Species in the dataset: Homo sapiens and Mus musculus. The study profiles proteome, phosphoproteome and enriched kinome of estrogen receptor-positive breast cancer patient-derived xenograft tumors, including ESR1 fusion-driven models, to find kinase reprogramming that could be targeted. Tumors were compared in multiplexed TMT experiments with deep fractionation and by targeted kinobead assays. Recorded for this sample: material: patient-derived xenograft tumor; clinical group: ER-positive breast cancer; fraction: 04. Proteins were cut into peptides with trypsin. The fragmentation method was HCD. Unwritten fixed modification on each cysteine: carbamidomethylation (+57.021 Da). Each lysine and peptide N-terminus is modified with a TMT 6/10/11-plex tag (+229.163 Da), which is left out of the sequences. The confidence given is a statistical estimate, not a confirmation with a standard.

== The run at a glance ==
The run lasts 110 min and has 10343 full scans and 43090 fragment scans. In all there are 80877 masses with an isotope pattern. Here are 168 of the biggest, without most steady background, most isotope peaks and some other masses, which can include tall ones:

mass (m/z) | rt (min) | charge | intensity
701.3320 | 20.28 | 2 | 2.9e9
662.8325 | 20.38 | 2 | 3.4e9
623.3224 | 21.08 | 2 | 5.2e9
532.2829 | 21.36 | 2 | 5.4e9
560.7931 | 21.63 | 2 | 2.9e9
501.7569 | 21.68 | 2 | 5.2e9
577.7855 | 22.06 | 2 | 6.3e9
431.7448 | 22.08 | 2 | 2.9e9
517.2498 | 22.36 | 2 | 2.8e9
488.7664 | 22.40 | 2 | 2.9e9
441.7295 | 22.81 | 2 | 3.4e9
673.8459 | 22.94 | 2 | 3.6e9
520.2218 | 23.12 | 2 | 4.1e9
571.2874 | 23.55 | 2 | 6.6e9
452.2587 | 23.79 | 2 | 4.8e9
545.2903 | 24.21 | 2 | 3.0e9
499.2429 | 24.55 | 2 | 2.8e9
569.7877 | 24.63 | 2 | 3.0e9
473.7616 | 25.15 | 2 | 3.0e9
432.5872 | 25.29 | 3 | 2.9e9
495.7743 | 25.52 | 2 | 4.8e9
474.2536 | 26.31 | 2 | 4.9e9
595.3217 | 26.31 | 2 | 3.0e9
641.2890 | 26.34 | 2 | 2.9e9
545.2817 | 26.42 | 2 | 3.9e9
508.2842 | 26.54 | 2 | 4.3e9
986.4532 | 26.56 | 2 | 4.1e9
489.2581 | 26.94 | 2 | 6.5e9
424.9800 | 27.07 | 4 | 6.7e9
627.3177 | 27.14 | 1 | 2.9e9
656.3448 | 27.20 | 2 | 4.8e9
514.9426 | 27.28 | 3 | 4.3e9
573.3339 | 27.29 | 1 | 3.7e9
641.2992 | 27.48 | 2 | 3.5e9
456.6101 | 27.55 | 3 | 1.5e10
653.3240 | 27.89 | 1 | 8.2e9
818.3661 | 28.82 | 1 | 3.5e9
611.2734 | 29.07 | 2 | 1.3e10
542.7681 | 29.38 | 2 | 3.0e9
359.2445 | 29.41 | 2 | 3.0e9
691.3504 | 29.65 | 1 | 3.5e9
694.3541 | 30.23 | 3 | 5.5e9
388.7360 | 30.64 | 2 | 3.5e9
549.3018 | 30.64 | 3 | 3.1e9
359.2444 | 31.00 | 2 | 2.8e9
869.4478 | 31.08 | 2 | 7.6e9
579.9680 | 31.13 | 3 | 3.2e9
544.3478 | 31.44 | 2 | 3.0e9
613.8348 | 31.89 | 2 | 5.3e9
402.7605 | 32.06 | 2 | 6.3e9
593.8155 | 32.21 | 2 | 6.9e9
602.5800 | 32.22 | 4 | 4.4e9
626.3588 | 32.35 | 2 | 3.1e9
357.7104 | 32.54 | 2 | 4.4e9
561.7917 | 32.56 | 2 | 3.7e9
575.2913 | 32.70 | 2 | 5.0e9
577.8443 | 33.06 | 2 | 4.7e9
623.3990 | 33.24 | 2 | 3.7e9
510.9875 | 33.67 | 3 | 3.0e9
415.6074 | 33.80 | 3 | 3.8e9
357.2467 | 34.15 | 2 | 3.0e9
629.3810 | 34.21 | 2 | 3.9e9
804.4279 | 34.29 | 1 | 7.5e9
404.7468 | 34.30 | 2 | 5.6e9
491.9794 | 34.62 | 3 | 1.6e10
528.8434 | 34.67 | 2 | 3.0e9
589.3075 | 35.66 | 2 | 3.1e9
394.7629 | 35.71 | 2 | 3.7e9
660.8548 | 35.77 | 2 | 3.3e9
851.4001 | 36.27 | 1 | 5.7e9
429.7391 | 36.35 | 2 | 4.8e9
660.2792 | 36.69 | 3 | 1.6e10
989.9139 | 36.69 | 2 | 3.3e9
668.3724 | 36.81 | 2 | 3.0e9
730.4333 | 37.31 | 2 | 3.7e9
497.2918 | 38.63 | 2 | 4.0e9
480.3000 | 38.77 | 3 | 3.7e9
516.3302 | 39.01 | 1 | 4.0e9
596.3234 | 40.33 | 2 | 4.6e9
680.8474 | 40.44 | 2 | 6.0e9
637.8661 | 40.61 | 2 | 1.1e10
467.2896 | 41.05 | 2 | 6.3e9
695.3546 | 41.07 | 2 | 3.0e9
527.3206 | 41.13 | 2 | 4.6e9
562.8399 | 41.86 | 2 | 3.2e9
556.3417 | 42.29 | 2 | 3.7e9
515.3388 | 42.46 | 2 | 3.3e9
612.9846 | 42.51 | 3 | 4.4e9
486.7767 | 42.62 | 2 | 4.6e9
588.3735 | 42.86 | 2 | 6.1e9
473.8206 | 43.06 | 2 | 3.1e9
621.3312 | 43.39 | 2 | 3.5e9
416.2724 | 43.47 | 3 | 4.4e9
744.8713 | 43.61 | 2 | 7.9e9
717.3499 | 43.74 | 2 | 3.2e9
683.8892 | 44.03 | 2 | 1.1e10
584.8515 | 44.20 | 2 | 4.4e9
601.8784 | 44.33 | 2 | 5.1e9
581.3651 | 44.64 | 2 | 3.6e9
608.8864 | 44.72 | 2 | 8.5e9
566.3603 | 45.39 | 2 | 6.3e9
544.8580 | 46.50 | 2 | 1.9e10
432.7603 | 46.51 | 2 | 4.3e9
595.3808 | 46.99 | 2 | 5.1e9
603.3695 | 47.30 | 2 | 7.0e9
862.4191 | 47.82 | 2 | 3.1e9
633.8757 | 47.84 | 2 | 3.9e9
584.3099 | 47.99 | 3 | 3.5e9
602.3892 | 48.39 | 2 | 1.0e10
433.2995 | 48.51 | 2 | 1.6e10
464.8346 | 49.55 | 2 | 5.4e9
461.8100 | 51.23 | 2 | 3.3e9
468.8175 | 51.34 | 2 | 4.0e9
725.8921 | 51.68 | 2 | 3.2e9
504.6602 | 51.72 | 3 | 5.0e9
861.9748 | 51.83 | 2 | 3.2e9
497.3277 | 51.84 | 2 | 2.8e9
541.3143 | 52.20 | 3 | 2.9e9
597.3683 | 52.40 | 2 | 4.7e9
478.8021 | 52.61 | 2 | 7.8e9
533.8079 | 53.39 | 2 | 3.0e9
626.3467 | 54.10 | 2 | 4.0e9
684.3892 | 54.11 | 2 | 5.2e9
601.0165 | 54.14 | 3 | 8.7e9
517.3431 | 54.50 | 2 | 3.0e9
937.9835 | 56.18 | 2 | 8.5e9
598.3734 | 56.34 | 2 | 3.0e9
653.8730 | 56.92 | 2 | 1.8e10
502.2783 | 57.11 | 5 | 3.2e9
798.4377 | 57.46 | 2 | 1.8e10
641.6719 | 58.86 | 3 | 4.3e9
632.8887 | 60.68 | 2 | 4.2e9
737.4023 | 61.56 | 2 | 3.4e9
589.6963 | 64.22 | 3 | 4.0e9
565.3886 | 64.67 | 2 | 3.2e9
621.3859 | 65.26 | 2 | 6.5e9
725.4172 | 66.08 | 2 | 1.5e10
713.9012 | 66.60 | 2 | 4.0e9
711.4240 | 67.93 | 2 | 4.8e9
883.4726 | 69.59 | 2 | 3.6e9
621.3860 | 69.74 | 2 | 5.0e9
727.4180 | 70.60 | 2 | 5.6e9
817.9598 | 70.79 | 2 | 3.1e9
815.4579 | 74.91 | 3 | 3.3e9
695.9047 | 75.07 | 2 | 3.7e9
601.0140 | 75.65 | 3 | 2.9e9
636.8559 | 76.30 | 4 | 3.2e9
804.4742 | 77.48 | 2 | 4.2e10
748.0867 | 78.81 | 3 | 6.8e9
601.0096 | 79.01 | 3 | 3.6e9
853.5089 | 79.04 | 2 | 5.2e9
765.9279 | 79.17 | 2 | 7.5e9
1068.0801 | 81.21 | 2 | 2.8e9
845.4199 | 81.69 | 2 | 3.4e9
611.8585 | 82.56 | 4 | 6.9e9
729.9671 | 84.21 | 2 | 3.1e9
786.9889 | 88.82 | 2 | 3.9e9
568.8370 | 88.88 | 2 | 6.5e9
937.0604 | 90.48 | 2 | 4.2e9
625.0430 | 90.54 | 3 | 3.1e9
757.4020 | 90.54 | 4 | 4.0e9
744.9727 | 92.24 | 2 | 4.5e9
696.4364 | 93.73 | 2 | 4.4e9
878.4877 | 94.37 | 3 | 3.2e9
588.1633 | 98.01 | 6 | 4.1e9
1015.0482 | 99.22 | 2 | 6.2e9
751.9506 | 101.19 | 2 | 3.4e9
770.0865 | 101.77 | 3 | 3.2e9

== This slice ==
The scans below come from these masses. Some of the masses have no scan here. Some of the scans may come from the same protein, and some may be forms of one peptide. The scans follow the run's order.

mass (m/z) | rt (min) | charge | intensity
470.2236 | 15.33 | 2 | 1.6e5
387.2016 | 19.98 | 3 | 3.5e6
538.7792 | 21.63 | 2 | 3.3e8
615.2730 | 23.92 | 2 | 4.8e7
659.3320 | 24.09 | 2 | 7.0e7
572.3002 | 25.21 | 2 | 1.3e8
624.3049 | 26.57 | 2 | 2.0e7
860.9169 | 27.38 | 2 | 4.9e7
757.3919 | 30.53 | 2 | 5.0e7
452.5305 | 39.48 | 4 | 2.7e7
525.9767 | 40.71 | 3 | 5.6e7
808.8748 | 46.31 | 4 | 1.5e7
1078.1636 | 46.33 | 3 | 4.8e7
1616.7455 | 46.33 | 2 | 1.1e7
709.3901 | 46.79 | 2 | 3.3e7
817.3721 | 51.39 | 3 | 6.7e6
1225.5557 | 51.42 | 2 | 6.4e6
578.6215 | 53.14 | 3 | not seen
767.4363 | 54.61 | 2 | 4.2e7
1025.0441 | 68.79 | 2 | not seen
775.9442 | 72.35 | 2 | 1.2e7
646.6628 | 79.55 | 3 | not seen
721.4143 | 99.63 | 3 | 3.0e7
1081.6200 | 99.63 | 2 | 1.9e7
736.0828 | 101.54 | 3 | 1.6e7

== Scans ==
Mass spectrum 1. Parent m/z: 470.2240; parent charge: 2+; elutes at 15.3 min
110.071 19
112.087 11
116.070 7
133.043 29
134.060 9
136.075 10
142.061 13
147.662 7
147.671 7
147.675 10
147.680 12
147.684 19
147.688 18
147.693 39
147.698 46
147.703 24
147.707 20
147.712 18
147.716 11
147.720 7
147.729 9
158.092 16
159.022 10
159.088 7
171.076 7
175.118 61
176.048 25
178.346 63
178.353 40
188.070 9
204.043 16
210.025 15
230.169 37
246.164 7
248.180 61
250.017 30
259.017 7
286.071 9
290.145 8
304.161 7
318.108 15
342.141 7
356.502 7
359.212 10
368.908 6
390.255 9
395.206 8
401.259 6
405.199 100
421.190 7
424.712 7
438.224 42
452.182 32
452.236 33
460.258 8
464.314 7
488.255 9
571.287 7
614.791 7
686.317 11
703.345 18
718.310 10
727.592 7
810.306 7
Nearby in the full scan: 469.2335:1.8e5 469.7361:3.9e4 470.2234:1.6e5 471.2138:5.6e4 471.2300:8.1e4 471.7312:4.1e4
Possible sequences: no confident match

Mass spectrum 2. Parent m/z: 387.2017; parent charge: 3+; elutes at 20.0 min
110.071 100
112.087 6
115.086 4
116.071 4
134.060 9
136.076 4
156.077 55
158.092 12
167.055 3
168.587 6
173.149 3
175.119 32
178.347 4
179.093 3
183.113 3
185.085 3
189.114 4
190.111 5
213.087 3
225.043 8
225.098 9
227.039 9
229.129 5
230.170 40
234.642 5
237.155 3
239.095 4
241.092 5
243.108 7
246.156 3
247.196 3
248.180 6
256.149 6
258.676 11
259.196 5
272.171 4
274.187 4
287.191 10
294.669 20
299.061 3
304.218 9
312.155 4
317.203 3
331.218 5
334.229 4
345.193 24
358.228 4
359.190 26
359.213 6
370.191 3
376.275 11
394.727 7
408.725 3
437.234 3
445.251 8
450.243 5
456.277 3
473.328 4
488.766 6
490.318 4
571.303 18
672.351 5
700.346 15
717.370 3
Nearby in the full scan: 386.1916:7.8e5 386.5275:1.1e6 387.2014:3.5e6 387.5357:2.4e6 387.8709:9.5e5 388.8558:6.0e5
Possible sequences:
1. SRDEVTSH (confidence 0.99)
From: CAP-Gly domain-containing linker protein 1 (CLIP1, P30622, Homo sapiens)
Fragment matches:
110.071 H immonium
112.087 R-17 immonium
156.077 y1
225.098 y2-18
230.170 intact tag
237.155 b2^2
243.108 y2
294.669 b3^2
317.203 b1
359.190 b4^2
408.725 b5^2
450.243 b6-18^2
456.277 b2-17
571.303 b3-17
700.346 b4-17
717.370 b4

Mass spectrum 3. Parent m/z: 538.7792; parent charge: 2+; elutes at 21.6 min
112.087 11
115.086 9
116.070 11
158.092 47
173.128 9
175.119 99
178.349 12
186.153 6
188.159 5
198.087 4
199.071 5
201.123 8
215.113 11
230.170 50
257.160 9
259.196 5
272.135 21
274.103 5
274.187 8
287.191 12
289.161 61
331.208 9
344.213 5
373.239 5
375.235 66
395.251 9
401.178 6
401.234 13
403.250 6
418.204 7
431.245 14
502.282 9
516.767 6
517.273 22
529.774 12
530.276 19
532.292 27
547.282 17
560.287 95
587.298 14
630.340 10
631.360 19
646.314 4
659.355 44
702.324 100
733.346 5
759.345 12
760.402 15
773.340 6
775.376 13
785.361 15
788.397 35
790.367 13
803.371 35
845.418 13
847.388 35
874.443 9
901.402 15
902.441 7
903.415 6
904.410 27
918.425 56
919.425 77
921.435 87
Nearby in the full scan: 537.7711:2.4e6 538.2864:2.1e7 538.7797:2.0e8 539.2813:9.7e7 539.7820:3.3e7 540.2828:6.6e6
Possible sequences:
1. GGSEVEGGR (confidence 0.99)
From: CLIP-associating protein 1 (CLASP1, Q7Z460, Homo sapiens)
Fragment matches:
112.087 R-17 immonium
158.092 y1-17
175.119 y1
215.113 y2-17
230.170 intact tag
259.196 a1
272.135 y3-17
274.103 int. GSE
287.191 b1
289.161 y3
344.213 b2
401.178 y4-17
403.250 a3
418.204 y4
431.245 b3
517.273 y5
529.774 precursor-18^2
532.292 a4
560.287 b4
631.360 a5
646.314 y6
659.355 b5
733.346 y7
760.402 a6
773.340 y8-17
788.397 b6
790.367 y8
845.418 b7
874.443 a8
902.441 b8

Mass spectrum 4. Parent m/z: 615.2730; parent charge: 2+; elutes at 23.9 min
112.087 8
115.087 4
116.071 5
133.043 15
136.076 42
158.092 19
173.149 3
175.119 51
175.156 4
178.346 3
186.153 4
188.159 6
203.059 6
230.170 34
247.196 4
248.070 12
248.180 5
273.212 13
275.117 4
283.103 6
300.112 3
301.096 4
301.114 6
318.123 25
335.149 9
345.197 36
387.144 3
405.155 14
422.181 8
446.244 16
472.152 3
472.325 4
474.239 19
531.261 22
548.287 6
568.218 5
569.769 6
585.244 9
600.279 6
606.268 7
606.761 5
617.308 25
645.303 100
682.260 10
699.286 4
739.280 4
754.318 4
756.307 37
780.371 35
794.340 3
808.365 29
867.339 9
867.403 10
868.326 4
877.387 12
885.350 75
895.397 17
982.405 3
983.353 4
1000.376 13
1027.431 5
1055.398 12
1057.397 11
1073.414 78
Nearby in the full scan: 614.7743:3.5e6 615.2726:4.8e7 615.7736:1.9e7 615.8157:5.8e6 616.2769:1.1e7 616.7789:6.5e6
Possible sequences:
1. DEGNYSCR (confidence 0.99)
From: Immunoglobulin superfamily member 1 (IGSF1, Q8N6C5, Homo sapiens)
Fragment matches:
112.087 R-17 immonium
133.043 C(cam) immonium
136.076 Y immonium
158.092 y1-17
175.119 y1
230.170 intact tag
248.070 int. SC
283.103 int. EGN-18
301.114 int. EGN
318.123 y2-17
335.149 y2
345.197 b1
405.155 y3-17
422.181 y3
446.244 a2
474.239 b2
531.261 b3
568.218 y4-17
585.244 y4
606.268 precursor-18^2
606.761 precursor-17^2
617.308 a4
645.303 b4
682.260 y5-17
699.286 y5
739.280 y6-17
756.307 y6
780.371 a5
808.365 b5
867.339 y7-18
867.403 a6
868.326 y7-17
877.387 b6-18
885.350 y7
895.397 b6

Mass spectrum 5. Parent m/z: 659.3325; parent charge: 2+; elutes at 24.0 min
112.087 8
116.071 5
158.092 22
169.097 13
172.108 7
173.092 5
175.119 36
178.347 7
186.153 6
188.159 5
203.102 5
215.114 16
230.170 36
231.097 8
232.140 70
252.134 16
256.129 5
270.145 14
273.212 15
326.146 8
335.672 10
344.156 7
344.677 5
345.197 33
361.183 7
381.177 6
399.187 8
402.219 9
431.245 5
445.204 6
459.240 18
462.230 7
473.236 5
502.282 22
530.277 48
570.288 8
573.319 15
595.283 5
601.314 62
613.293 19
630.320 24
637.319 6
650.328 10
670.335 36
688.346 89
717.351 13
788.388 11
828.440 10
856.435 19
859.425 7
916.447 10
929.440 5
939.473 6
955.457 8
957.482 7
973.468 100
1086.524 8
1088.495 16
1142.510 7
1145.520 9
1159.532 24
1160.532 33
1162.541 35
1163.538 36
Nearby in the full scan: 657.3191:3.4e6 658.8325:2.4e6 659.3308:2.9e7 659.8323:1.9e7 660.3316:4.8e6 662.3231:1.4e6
Possible sequences:
1. DGGAASPATEGR (confidence 0.99)
From: CLIP-associating protein 1 (CLASP1, Q7Z460, Homo sapiens)
Fragment matches:
112.087 R-17 immonium
158.092 y1-17
169.097 int. PA
173.092 int. AT
175.119 y1
203.102 int. TE-28
215.114 y2-17
230.170 intact tag
231.097 int. TE
232.140 y2
252.134 int. PAT-18
256.129 int. ASP
270.145 int. PAT
344.156 y3-17
345.197 b1
361.183 y3
399.187 int. PATE
402.219 b2
431.245 a3
445.204 y4-17
459.240 b3
462.230 y4
502.282 a4
530.277 b4
573.319 a5
601.314 b5
613.293 y6-17
630.320 y6
650.328 precursor-18^2
670.335 b6-18
688.346 b6
717.351 y7
788.388 y8
828.440 a8
856.435 b8
859.425 y9
916.447 y10
939.473 b9-18
955.457 y11-18
957.482 b9
973.468 y11
1086.524 b10

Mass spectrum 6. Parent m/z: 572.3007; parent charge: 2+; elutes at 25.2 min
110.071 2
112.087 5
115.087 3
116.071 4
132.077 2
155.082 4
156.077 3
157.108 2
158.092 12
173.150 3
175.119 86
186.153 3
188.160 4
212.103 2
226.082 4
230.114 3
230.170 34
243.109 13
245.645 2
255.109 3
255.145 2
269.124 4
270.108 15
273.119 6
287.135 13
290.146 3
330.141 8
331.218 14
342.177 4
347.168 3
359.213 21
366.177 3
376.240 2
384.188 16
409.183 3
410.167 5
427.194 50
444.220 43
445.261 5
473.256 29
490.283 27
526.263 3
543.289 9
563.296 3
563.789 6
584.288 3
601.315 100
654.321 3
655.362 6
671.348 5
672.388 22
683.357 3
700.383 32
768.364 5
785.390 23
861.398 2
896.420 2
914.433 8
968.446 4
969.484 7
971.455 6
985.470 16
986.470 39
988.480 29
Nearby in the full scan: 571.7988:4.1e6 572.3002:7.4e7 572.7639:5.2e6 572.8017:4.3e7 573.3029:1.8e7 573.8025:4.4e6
Possible sequences:
1. ENQVPGDR (confidence 0.99)
From: Calmegin (CLGN, O14967, Homo sapiens)
Fragment matches:
112.087 R-17 immonium
155.082 int. PG
157.108 y1-18
158.092 y1-17
175.119 y1
230.170 intact tag
243.109 int. NQ
270.108 int. PGD
273.119 y2-17
290.146 y2
330.141 y3-17
331.218 a1
342.177 int. NQV
347.168 y3
359.213 b1
427.194 y4-17
444.220 y4
445.261 a2
473.256 b2
526.263 y5-17
543.289 y5
563.296 precursor-18^2
563.789 precursor-17^2
584.288 b3-17
601.315 b3
654.321 y6-17
671.348 y6
672.388 a4
683.357 b4-17
700.383 b4
768.364 y7-17
785.390 y7
969.484 b7

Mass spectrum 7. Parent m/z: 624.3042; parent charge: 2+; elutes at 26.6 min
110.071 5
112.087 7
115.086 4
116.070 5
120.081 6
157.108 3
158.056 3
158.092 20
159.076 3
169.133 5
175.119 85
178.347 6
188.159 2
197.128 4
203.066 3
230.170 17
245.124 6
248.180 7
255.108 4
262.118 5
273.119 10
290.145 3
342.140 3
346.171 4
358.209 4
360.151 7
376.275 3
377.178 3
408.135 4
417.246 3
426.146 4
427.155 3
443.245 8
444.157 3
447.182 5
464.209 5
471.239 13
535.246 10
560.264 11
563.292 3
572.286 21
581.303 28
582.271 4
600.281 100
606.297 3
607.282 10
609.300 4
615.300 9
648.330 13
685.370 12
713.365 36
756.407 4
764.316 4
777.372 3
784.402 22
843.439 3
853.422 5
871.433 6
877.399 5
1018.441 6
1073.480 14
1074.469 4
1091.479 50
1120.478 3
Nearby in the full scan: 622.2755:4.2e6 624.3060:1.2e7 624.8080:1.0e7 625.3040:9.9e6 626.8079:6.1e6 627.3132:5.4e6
Possible sequences:
1. D[-18.0106]GSEIASSDR (confidence 0.75)
2. DGS[-18.0106]EIASSDR (confidence 0.15)
Positional isomers that this scan does not fully resolve.
From: Immunoglobulin superfamily member 1 (IGSF1, Q8N6C5, Homo sapiens)
Fragment matches (top candidate):
112.087 R-17 immonium
157.108 y1-18
158.092 y1-17
159.076 int. AS
175.119 y1
203.066 int. SD
230.170 intact tag
273.119 y2-17
290.145 y2
360.151 y3-17
377.178 y3
443.245 a3
447.182 y4-17
464.209 y4
471.239 b3
535.246 y5
572.286 a4
582.271 b4-18
600.281 b4
615.300 precursor-18^2
648.330 y6
685.370 a5
713.365 b5
756.407 a6
777.372 y7
784.402 b6
843.439 a7
853.422 b7-18
871.433 b7

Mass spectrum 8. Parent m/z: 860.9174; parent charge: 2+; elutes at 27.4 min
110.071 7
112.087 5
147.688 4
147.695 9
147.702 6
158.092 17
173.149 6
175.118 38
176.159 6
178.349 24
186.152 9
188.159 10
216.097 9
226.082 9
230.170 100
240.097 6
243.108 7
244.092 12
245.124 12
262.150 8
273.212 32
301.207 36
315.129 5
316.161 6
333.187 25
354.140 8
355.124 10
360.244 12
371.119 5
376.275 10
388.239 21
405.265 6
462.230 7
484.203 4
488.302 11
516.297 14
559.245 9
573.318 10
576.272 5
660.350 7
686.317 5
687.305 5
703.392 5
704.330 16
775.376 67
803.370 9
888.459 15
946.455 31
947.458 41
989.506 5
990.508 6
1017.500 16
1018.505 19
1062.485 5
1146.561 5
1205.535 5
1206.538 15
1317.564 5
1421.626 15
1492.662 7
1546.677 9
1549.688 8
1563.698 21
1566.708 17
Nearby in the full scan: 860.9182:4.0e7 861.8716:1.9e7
Possible sequences:
1. ASQGSDLEQNEASR (confidence 0.99)
From: Selenocysteine insertion sequence-binding protein 2 (SECISBP2, Q96T21, Homo sapiens)
Fragment matches:
112.087 R-17 immonium
158.092 y1-17
175.118 y1
216.097 int. SQ
226.082 int. NE-18
230.170 intact tag
243.108 int. QN
244.092 int. NE
245.124 y2-17
262.150 y2
273.212 a1
301.207 b1
315.129 int. NEA
316.161 y3-17
333.187 y3
360.244 a2
388.239 b2
462.230 y4
488.302 a3
516.297 b3
559.245 y5-17
573.318 b4
576.272 y5
660.350 b5
686.317 y6-18
687.305 y6-17
704.330 y6
775.376 b6
888.459 b7
946.455 y8
989.506 a8
1017.500 b8
1018.505 b8+i
1205.535 y11

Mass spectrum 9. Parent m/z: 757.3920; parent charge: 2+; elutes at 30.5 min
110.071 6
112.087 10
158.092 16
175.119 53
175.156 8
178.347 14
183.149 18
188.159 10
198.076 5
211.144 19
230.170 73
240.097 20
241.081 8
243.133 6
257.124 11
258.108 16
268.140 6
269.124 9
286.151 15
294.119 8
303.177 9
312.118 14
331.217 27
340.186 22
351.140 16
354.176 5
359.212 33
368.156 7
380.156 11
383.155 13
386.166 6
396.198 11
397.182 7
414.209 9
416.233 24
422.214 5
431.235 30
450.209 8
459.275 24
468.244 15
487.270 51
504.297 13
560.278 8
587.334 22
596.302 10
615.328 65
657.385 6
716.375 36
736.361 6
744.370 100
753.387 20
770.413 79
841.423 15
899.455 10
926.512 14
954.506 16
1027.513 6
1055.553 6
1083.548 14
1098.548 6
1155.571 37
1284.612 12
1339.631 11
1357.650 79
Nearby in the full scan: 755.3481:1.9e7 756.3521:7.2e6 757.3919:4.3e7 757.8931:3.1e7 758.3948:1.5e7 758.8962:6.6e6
Possible sequences:
1. EGAQEPLEQQR (confidence 0.99)
From: Immunoglobulin superfamily member 1 (IGSF1, Q8N6C5, Homo sapiens)
Fragment matches:
112.087 R-17 immonium
158.092 y1-17
175.119 y1
183.149 int. PL-28
211.144 int. PL
230.170 intact tag
240.097 int. QE-18
243.133 int. LE
257.124 int. QQ
258.108 int. QE
286.151 y2-17
303.177 y2
331.217 a1
340.186 int. EPL
359.212 b1
368.156 int. EQQ-18
386.166 int. EQQ
414.209 y3-17
416.233 b2
431.235 y3
459.275 a3
468.244 int. QEPL
487.270 b3
560.278 y4
587.334 a4
596.302 int. PLEQQ
615.328 b4
716.375 a5
744.370 b5
753.387 y6-17
770.413 y6
841.423 b6
899.455 y7
926.512 a7
954.506 b7
1027.513 y8
1055.553 a8
1083.548 b8
1098.548 y9
1155.571 y10

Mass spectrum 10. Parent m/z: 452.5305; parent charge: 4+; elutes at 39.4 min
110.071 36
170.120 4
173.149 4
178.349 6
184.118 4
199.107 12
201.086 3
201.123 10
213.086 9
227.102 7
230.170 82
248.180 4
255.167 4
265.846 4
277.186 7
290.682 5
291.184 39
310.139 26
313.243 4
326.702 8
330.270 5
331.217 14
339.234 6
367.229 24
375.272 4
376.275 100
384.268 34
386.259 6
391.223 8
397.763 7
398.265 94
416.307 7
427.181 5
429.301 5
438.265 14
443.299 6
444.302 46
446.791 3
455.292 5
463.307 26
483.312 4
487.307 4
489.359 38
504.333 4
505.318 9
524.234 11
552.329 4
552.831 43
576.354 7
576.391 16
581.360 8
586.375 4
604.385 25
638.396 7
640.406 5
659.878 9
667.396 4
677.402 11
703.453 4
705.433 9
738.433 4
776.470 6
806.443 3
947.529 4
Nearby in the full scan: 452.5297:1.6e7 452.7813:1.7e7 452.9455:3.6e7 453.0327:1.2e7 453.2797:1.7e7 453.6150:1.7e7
Possible sequences:
1. HAKPPDVDLK (confidence 0.99)
From: Calmegin (CLGN, O14967, Homo sapiens)
Fragment matches:
110.071 H immonium
184.118 b1^2
213.086 int. PD
230.170 intact tag
265.846 b3^3
310.139 int. PPD
339.234 a1
367.229 b1
376.275 y1
398.265 b3^2
427.181 int. PDVD
429.301 int. AK
438.265 b2
446.791 b4^2
489.359 y2
524.234 int. PPDVD
552.831 b6^2
586.375 y3-18
604.385 y3
659.878 b8^2
667.396 int. KPPD
703.453 y4
Likely also present: TIHAELSK, 3+, precursor 452.95. Ions: b2 444.302, y2 463.307, y3 576.391, b3 581.360, y4 705.433, y5 776.470

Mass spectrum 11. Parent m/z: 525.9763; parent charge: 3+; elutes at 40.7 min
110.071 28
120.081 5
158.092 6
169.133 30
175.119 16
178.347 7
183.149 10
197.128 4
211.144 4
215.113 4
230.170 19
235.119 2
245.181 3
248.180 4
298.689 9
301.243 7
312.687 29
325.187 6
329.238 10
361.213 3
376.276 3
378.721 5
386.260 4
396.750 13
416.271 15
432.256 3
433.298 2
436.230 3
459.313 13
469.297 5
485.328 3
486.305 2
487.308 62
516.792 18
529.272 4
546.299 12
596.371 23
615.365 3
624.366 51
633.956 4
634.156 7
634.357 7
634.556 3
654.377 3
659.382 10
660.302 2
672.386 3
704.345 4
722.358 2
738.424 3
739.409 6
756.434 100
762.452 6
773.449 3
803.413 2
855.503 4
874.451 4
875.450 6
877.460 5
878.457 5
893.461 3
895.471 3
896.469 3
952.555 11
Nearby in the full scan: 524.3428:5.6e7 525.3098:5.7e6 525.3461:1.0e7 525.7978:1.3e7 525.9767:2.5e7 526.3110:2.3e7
Possible sequences:
1. VSAHPVPLNTGVR (confidence 0.99)
From: N-myc-interactor (Nmi, O35309, Mus musculus)
Fragment matches:
110.071 H immonium
158.092 y1-17
169.133 int. PV-28
175.119 y1
183.149 int. PL-28
197.128 int. PV
211.144 int. PL
230.170 intact tag
235.119 int. HP
301.243 a1
312.687 b4^2
325.187 int. PLN
329.238 b1
361.213 b5^2
378.721 y7^2
416.271 b2
432.256 y4
459.313 a3
469.297 b3-18
487.308 b3
529.272 y5-17
546.299 y5
596.371 a4
624.366 b4
659.382 y6
738.424 y7-18
739.409 y7-17
756.434 y7
855.503 y8
952.555 y9

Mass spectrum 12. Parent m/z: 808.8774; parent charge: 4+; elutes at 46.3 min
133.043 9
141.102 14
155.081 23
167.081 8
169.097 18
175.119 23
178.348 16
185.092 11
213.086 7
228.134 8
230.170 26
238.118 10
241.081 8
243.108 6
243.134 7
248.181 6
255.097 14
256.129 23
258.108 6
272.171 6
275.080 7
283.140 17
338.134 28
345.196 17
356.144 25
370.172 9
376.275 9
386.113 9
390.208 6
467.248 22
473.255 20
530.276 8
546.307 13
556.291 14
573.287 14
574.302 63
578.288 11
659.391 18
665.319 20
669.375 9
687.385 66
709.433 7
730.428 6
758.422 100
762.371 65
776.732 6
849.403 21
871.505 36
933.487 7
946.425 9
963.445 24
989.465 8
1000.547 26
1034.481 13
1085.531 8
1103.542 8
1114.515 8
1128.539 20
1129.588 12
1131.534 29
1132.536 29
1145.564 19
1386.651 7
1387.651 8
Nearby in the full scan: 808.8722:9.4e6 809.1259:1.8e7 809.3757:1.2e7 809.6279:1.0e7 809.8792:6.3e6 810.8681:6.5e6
Possible sequences:
1. DQTIALEECNQEGEPGTPANSPSSTSQR (confidence 0.99)
From: Immunoglobulin superfamily member 1 (IGSF1, Q8N6C5, Homo sapiens)
Fragment matches:
133.043 C(cam) immonium
141.102 int. PA-28
155.081 int. PG
167.081 int. SP-18
169.097 int. PA
175.119 y1
185.092 int. SP
230.170 intact tag
238.118 int. PGT-18
243.108 int. NQ
243.134 int. LE
256.129 int. PGT
258.108 int. QE
275.080 int. CN
283.140 int. PAN
345.196 b1
370.172 int. PANS
390.208 y3
473.255 b2
546.307 a3
556.291 b3-18
574.302 b3
578.288 y5
659.391 a4
665.319 y6
669.375 b4-18
687.385 b4
730.428 a5
758.422 b5
762.371 y7
849.403 y8
871.505 b6
946.425 y9-17
963.445 y9
1000.547 b7
1034.481 y10
1114.515 y11-17
1129.588 b8
1131.534 y11
1132.536 y11+i
1386.651 y14
1387.651 y14+i

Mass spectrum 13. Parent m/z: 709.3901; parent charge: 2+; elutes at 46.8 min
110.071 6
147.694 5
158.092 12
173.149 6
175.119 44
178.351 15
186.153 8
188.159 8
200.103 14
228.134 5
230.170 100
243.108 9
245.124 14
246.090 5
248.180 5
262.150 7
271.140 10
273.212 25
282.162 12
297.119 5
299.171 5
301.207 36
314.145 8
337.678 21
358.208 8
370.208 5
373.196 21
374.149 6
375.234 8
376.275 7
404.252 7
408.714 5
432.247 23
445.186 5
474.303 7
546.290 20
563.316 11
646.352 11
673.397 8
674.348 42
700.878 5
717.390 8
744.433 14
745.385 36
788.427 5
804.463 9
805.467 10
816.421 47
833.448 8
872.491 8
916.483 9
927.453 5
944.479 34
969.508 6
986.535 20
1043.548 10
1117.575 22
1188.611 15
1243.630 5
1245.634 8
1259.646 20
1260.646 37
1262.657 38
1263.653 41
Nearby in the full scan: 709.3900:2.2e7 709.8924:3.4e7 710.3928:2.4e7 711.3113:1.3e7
Possible sequences:
1. AMNQAAQVLSR (confidence 0.99)
From: Pleckstrin homology domain-containing family A member 7 (PLEKHA7, Q6IQ23, Homo sapiens)
Fragment matches:
158.092 y1-17
175.119 y1
200.103 int. QA
228.134 int. QV
230.170 intact tag
243.108 int. NQ
245.124 y2-17
246.090 int. MN
262.150 y2
271.140 int. QAA
273.212 a1
299.171 int. AQV
301.207 b1
314.145 int. NQA
358.208 y3-17
370.208 int. AAQV
374.149 int. MNQ
375.234 y3
404.252 a2
432.247 b2
445.186 int. MNQA
474.303 y4
546.290 b3
646.352 a4
673.397 y6
674.348 b4
700.878 precursor-17^2
717.390 a5
744.433 y7
745.385 b5
788.427 a6
816.421 b6
872.491 y8
916.483 a7
927.453 b7-17
944.479 b7
969.508 y9-17
986.535 y9
1043.548 b8
1117.575 y10

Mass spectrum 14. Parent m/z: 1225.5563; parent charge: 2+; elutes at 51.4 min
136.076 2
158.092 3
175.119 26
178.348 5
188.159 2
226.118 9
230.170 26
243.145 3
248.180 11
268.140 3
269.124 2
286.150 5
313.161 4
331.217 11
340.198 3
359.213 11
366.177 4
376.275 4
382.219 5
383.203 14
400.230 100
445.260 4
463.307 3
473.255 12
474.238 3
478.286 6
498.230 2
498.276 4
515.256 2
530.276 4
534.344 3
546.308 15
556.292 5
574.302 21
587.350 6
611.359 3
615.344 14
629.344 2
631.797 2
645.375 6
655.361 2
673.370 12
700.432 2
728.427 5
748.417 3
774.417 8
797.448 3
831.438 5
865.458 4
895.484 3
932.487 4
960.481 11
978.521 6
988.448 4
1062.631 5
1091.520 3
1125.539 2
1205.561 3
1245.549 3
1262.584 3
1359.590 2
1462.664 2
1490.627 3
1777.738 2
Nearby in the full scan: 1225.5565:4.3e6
Possible sequences:
1. ENTVTGEMNGAELCAEDPQR (confidence 0.99)
From: Isoform 3 of Formin-1 (FMN1, Q68DA7-3, Homo sapiens)
Fragment matches:
158.092 y1-17
175.119 y1
226.118 int. PQ
230.170 intact tag
286.150 y2-17
331.217 a1
359.213 b1
382.219 y3-18
383.203 y3-17
400.230 y3
445.260 a2
473.255 b2
498.230 y4-17
515.256 y4
546.308 a3
556.292 b3-18
574.302 b3
645.375 a4
655.361 b4-18
673.370 b4
774.417 b5
831.438 b6
932.487 a7
960.481 b7
988.448 y8
1091.520 b8
1205.561 b9
1245.549 y11
1262.584 b10
1359.590 y12
1462.664 b12
1490.627 y13
1777.738 y16

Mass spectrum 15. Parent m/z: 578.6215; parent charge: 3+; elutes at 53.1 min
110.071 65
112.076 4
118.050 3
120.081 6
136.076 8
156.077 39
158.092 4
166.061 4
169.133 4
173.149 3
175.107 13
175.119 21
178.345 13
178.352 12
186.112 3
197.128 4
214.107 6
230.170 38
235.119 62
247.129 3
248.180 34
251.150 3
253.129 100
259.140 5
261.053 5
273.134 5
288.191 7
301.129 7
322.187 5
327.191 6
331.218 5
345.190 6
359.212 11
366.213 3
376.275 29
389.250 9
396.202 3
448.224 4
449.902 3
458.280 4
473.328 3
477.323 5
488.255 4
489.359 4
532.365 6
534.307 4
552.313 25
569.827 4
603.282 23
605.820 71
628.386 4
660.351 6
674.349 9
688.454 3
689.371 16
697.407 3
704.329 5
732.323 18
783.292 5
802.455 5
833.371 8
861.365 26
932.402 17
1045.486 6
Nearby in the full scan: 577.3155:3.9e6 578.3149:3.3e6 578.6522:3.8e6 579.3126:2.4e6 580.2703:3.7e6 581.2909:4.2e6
Possible sequences:
1. EEDEEALHYLTR (confidence 0.99)
From: Protein SET (SET, Q01105, Homo sapiens)
Fragment matches:
110.071 H immonium
136.076 Y immonium
158.092 y1-17
175.119 y1
230.170 intact tag
259.140 y2-17
322.187 int. ALH
331.218 a1
345.190 y5^2
359.212 b1
389.250 y3
488.255 b2
534.307 y4-18
552.313 y4
603.282 b3
689.371 y5
704.329 a4
732.323 b4
802.455 y6
833.371 a5
861.365 b5
932.402 b6
1045.486 b7

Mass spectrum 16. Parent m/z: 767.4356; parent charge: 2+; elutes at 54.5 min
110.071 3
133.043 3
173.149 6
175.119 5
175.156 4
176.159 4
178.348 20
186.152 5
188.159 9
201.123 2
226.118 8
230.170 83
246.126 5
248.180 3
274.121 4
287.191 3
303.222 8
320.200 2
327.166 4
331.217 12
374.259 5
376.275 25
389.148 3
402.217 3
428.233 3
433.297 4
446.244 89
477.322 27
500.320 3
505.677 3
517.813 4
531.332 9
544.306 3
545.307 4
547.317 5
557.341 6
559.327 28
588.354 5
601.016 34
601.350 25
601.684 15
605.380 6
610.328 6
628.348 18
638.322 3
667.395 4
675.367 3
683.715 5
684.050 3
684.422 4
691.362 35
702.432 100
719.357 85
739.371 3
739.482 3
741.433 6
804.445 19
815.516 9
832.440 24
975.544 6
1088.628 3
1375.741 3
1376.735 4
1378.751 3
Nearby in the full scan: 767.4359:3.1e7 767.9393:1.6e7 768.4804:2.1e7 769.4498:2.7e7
Possible sequences:
1. TDICIPQTK (confidence 0.99)
From: Calmegin (CLGN, O14967, Homo sapiens)
Fragment matches:
133.043 C(cam) immonium
226.118 int. PQ
230.170 intact tag
246.126 int. IC-28
274.121 int. IC
303.222 a1
327.166 int. PQT
331.217 b1
376.275 y1
389.148 int. DIC
428.233 b2-18
446.244 b2
477.322 y2
531.332 a3
559.327 b3
588.354 y3-17
605.380 y3
684.422 y4-18
691.362 a4
702.432 y4
719.357 b4
804.445 a5
815.516 y5
832.440 b5
975.544 y6
1088.628 y7

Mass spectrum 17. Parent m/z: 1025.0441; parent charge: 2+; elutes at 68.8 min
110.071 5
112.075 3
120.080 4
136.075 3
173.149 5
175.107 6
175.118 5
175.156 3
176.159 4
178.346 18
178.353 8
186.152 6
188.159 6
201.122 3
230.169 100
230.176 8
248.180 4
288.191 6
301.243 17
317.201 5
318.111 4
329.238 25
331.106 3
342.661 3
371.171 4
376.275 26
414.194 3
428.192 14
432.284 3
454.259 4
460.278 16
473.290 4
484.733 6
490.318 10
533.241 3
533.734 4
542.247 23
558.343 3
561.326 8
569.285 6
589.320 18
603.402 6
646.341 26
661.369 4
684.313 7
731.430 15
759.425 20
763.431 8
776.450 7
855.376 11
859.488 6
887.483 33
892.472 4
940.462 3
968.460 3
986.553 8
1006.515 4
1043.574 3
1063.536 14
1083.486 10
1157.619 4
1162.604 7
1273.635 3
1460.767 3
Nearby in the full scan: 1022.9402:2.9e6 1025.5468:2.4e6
Possible sequences:
1. VMEGLQVGNECLNK (confidence 0.99)
From: Charged multivesicular body protein 6 (Chmp6, P0C0A3, Mus musculus)
Fragment matches:
230.169 intact tag
301.243 a1
318.111 int. MEG
329.238 b1
376.275 y1
432.284 a2
460.278 b2
473.290 y2-17
490.318 y2
561.326 a3
589.320 b3
603.402 y3
646.341 b4
731.430 a5
759.425 b5
763.431 y4
859.488 a6
887.483 b6
892.472 y5
986.553 b7
1006.515 y6
1043.574 b8
1063.536 y7
1157.619 b9
1162.604 y8
1273.635 y9-17
1460.767 y11

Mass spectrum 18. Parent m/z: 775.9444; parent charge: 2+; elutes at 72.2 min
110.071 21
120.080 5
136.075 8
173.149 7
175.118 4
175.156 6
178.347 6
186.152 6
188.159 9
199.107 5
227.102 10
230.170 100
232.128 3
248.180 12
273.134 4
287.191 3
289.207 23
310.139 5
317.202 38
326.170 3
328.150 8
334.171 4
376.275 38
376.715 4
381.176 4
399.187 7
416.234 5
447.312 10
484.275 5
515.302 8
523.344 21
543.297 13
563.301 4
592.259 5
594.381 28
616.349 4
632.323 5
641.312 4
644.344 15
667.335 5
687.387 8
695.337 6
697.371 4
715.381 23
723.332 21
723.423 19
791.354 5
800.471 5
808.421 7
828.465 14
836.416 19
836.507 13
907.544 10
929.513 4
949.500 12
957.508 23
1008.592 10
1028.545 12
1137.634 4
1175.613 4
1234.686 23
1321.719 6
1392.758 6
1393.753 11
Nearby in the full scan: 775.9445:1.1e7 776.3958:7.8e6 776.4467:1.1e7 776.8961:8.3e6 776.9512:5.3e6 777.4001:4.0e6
Possible sequences:
1. SPETALEAFK (confidence 0.99)
From: Isoform 3 of Formin-1 (FMN1, Q68DA7-3, Homo sapiens)
Fragment matches:
120.080 F immonium
199.107 int. PE-28
227.102 int. PE
230.170 intact tag
289.207 a1
310.139 int. PET-18
317.202 b1
328.150 int. PET
376.275 y1
399.187 int. PETA
515.302 a3
523.344 y2
543.297 b3
594.381 y3
616.349 a4
641.312 int. PETALE
644.344 b4
687.387 a5
697.371 b5-18
715.381 b5
723.423 y4
800.471 a6
828.465 b6
836.507 y5
907.544 y6
929.513 a7
957.508 b7
1008.592 y7
1028.545 b8
1137.634 y8
1175.613 b9
1234.686 y9

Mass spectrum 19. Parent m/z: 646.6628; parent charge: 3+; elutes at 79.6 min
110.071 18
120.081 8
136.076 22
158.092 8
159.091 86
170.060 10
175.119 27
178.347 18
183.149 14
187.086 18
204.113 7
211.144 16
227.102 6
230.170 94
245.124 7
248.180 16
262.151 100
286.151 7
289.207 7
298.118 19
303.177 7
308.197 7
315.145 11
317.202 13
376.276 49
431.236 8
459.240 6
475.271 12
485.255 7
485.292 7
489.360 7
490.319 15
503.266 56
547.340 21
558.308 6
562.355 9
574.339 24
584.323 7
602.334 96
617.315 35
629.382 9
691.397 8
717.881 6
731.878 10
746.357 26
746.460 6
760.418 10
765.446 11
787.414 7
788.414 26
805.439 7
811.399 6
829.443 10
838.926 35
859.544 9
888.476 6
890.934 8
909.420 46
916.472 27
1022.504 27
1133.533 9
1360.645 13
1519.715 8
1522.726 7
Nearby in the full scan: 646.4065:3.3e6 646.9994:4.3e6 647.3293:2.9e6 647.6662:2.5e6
Possible sequences:
1. DGTVWQLYEWQQR (confidence 0.99)
From: Pleckstrin homology domain-containing family A member 7 (PLEKHA7, Q6IQ23, Homo sapiens)
Fragment matches:
136.076 Y immonium
158.092 y1-17
159.091 W immonium
175.119 y1
230.170 intact tag
286.151 y2-17
303.177 y2
315.145 int. WQ
317.202 a1
431.236 y3
475.271 a3
485.255 b3-18
503.266 b3
574.339 a4
584.323 b4-18
602.334 b4
617.315 y4
746.357 y5
760.418 a5
788.414 b5
888.476 a6
909.420 y6
916.472 b6
1022.504 y7
1133.533 y8-17

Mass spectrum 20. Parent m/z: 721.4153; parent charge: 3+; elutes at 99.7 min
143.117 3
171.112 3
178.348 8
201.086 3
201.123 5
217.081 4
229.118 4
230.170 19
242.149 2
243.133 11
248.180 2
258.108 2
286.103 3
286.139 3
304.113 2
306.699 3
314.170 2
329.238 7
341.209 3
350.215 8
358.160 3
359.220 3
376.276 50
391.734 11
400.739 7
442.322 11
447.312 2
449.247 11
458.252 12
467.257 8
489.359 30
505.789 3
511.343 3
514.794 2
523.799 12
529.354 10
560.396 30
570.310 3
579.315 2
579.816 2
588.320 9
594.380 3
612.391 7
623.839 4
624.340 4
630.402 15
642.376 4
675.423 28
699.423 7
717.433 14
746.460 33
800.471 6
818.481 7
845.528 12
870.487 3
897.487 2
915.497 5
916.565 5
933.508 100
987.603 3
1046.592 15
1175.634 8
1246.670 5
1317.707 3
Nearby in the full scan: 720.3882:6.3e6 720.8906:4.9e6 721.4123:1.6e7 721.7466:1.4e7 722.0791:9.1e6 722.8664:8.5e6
Possible sequences:
1. VLSTSTDLEAAVADALK (confidence 0.99)
From: CLIP-associating protein 1 (CLASP1, Q7Z460, Homo sapiens)
Fragment matches:
143.117 int. AV-28
171.112 int. AV
201.086 int. EA
201.123 int. LS
217.081 int. TD
229.118 int. DL
230.170 intact tag
242.149 int. AAV
243.133 int. LE
258.108 int. ADA
286.103 int. STD-18
286.139 int. VAD
304.113 int. STD
314.170 int. LEA
329.238 b1
358.160 int. DLE
376.276 y1
442.322 b2
489.359 y2
511.343 b3-18
529.354 b3
560.396 y3
612.391 b4-18
630.402 b4
675.423 y4
699.423 b5-18
717.433 b5
746.460 y5
800.471 b6-18
818.481 b6
845.528 y6
915.497 b7-18
916.565 y7
933.508 b7
987.603 y8
1046.592 b8
1175.634 b9
1246.670 b10
1317.707 b11

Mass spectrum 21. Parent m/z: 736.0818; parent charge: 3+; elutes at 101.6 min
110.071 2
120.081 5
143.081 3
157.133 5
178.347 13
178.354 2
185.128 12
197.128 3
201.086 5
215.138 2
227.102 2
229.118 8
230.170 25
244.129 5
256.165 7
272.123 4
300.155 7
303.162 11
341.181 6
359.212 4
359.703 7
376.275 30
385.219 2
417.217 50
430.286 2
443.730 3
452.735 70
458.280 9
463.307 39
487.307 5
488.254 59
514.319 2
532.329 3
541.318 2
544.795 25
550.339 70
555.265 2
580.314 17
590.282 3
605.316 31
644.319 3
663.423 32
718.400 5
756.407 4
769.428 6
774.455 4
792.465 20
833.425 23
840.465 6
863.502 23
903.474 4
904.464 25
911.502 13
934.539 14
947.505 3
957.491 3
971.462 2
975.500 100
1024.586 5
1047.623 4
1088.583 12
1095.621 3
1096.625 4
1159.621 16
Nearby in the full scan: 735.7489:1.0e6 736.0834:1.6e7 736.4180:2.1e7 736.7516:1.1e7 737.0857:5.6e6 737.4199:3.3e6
Possible sequences:
1. EVM[+15.9949]LDAALALAAEISSK (confidence 0.99)
From: Delta(3,5)-Delta(2,4)-dienoyl-CoA isomerase, mitochondrial (ECH1, Q13011, Homo sapiens)
Fragment matches:
143.081 int. AA
157.133 int. AL-28
185.128 int. AL
201.086 int. AE
229.118 int. LD
230.170 intact tag
256.165 int. AAL
272.123 int. AAE
300.155 int. LDA
359.212 b1
376.275 y1
430.286 a2
458.280 b2
463.307 y2
532.329 y3-18
541.318 b3-64
550.339 y3
605.316 b3
663.423 y4
718.400 b4
769.428 b5-64
774.455 y5-18
792.465 y5
833.425 b5
840.465 b6-64
863.502 y6
904.464 b6
911.502 b7-64
934.539 y7
947.505 a7
957.491 b7-18
975.500 b7
1024.586 b8-64
1047.623 y8
1088.583 b8
1095.621 b9-64
1096.625 b9-64+i
1159.621 b9

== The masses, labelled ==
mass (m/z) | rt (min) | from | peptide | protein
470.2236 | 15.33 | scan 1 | unlabelled | -
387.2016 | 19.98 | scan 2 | SRDEVTSH | CLIP1
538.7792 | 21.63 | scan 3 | GGSEVEGGR | CLASP1
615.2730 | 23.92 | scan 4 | DEGNYSCR | IGSF1
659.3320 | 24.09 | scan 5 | DGGAASPATEGR | CLASP1
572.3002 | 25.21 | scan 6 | ENQVPGDR | CLGN
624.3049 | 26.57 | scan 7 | D[-18.0106]GSEIASSDR (site uncertain) | IGSF1
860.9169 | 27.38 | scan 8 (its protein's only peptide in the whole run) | ASQGSDLEQNEASR | SECISBP2 (rests on one peptide)
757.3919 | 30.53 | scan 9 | EGAQEPLEQQR | IGSF1
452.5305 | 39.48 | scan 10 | HAKPPDVDLK | CLGN
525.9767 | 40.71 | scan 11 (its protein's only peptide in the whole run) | VSAHPVPLNTGVR | Nmi (rests on one peptide)
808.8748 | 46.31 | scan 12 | DQTIALEECNQEGEPGTPANSPSSTSQR | IGSF1
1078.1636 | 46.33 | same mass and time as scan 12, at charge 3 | DQTIALEECNQEGEPGTPANSPSSTSQR | IGSF1
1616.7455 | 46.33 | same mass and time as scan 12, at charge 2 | DQTIALEECNQEGEPGTPANSPSSTSQR | IGSF1
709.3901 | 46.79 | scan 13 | AMNQAAQVLSR | PLEKHA7
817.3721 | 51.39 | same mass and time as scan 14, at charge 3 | ENTVTGEMNGAELCAEDPQR | FMN1
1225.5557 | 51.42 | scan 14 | ENTVTGEMNGAELCAEDPQR | FMN1
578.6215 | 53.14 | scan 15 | EEDEEALHYLTR | SET
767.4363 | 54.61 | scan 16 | TDICIPQTK | CLGN
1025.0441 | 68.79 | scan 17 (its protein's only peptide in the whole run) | VMEGLQVGNECLNK | Chmp6 (rests on one peptide)
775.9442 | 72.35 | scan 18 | SPETALEAFK | FMN1
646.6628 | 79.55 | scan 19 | DGTVWQLYEWQQR | PLEKHA7
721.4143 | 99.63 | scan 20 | VLSTSTDLEAAVADALK | CLASP1
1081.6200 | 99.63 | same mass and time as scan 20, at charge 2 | VLSTSTDLEAAVADALK | CLASP1
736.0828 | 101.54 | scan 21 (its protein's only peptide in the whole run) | EVM[+15.9949]LDAALALAAEISSK | ECH1 (rests on one peptide)

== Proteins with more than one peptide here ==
- Scans 3, 5 and 20: 3 peptides of CLIP-associating protein 1 (CLASP1, Q7Z460, Homo sapiens). These scans cover residues 793-809 and 1218-1238 of its 1538 residues.
- Scans 4, 7, 9 and 12: 4 peptides of Immunoglobulin superfamily member 1 (IGSF1, Q8N6C5, Homo sapiens). These scans cover residues 744-751, 813-822, 1101-1111 and 1300-1327 of its 1336 residues.
- Scans 6, 10 and 16: 3 peptides of Calmegin (CLGN, O14967, Homo sapiens). These scans cover residues 102-109, 209-218 and 508-516 of its 610 residues.
- Scans 13 and 19: 2 peptides of Pleckstrin homology domain-containing family A member 7 (PLEKHA7, Q6IQ23, Homo sapiens). These scans cover residues 276-286 and 517-529 of its 1121 residues.
- Scans 14 and 18: 2 peptides of Isoform 3 of Formin-1 (FMN1, Q68DA7-3, Homo sapiens). These scans cover residues 189-208 and 397-406 of its 503 residues.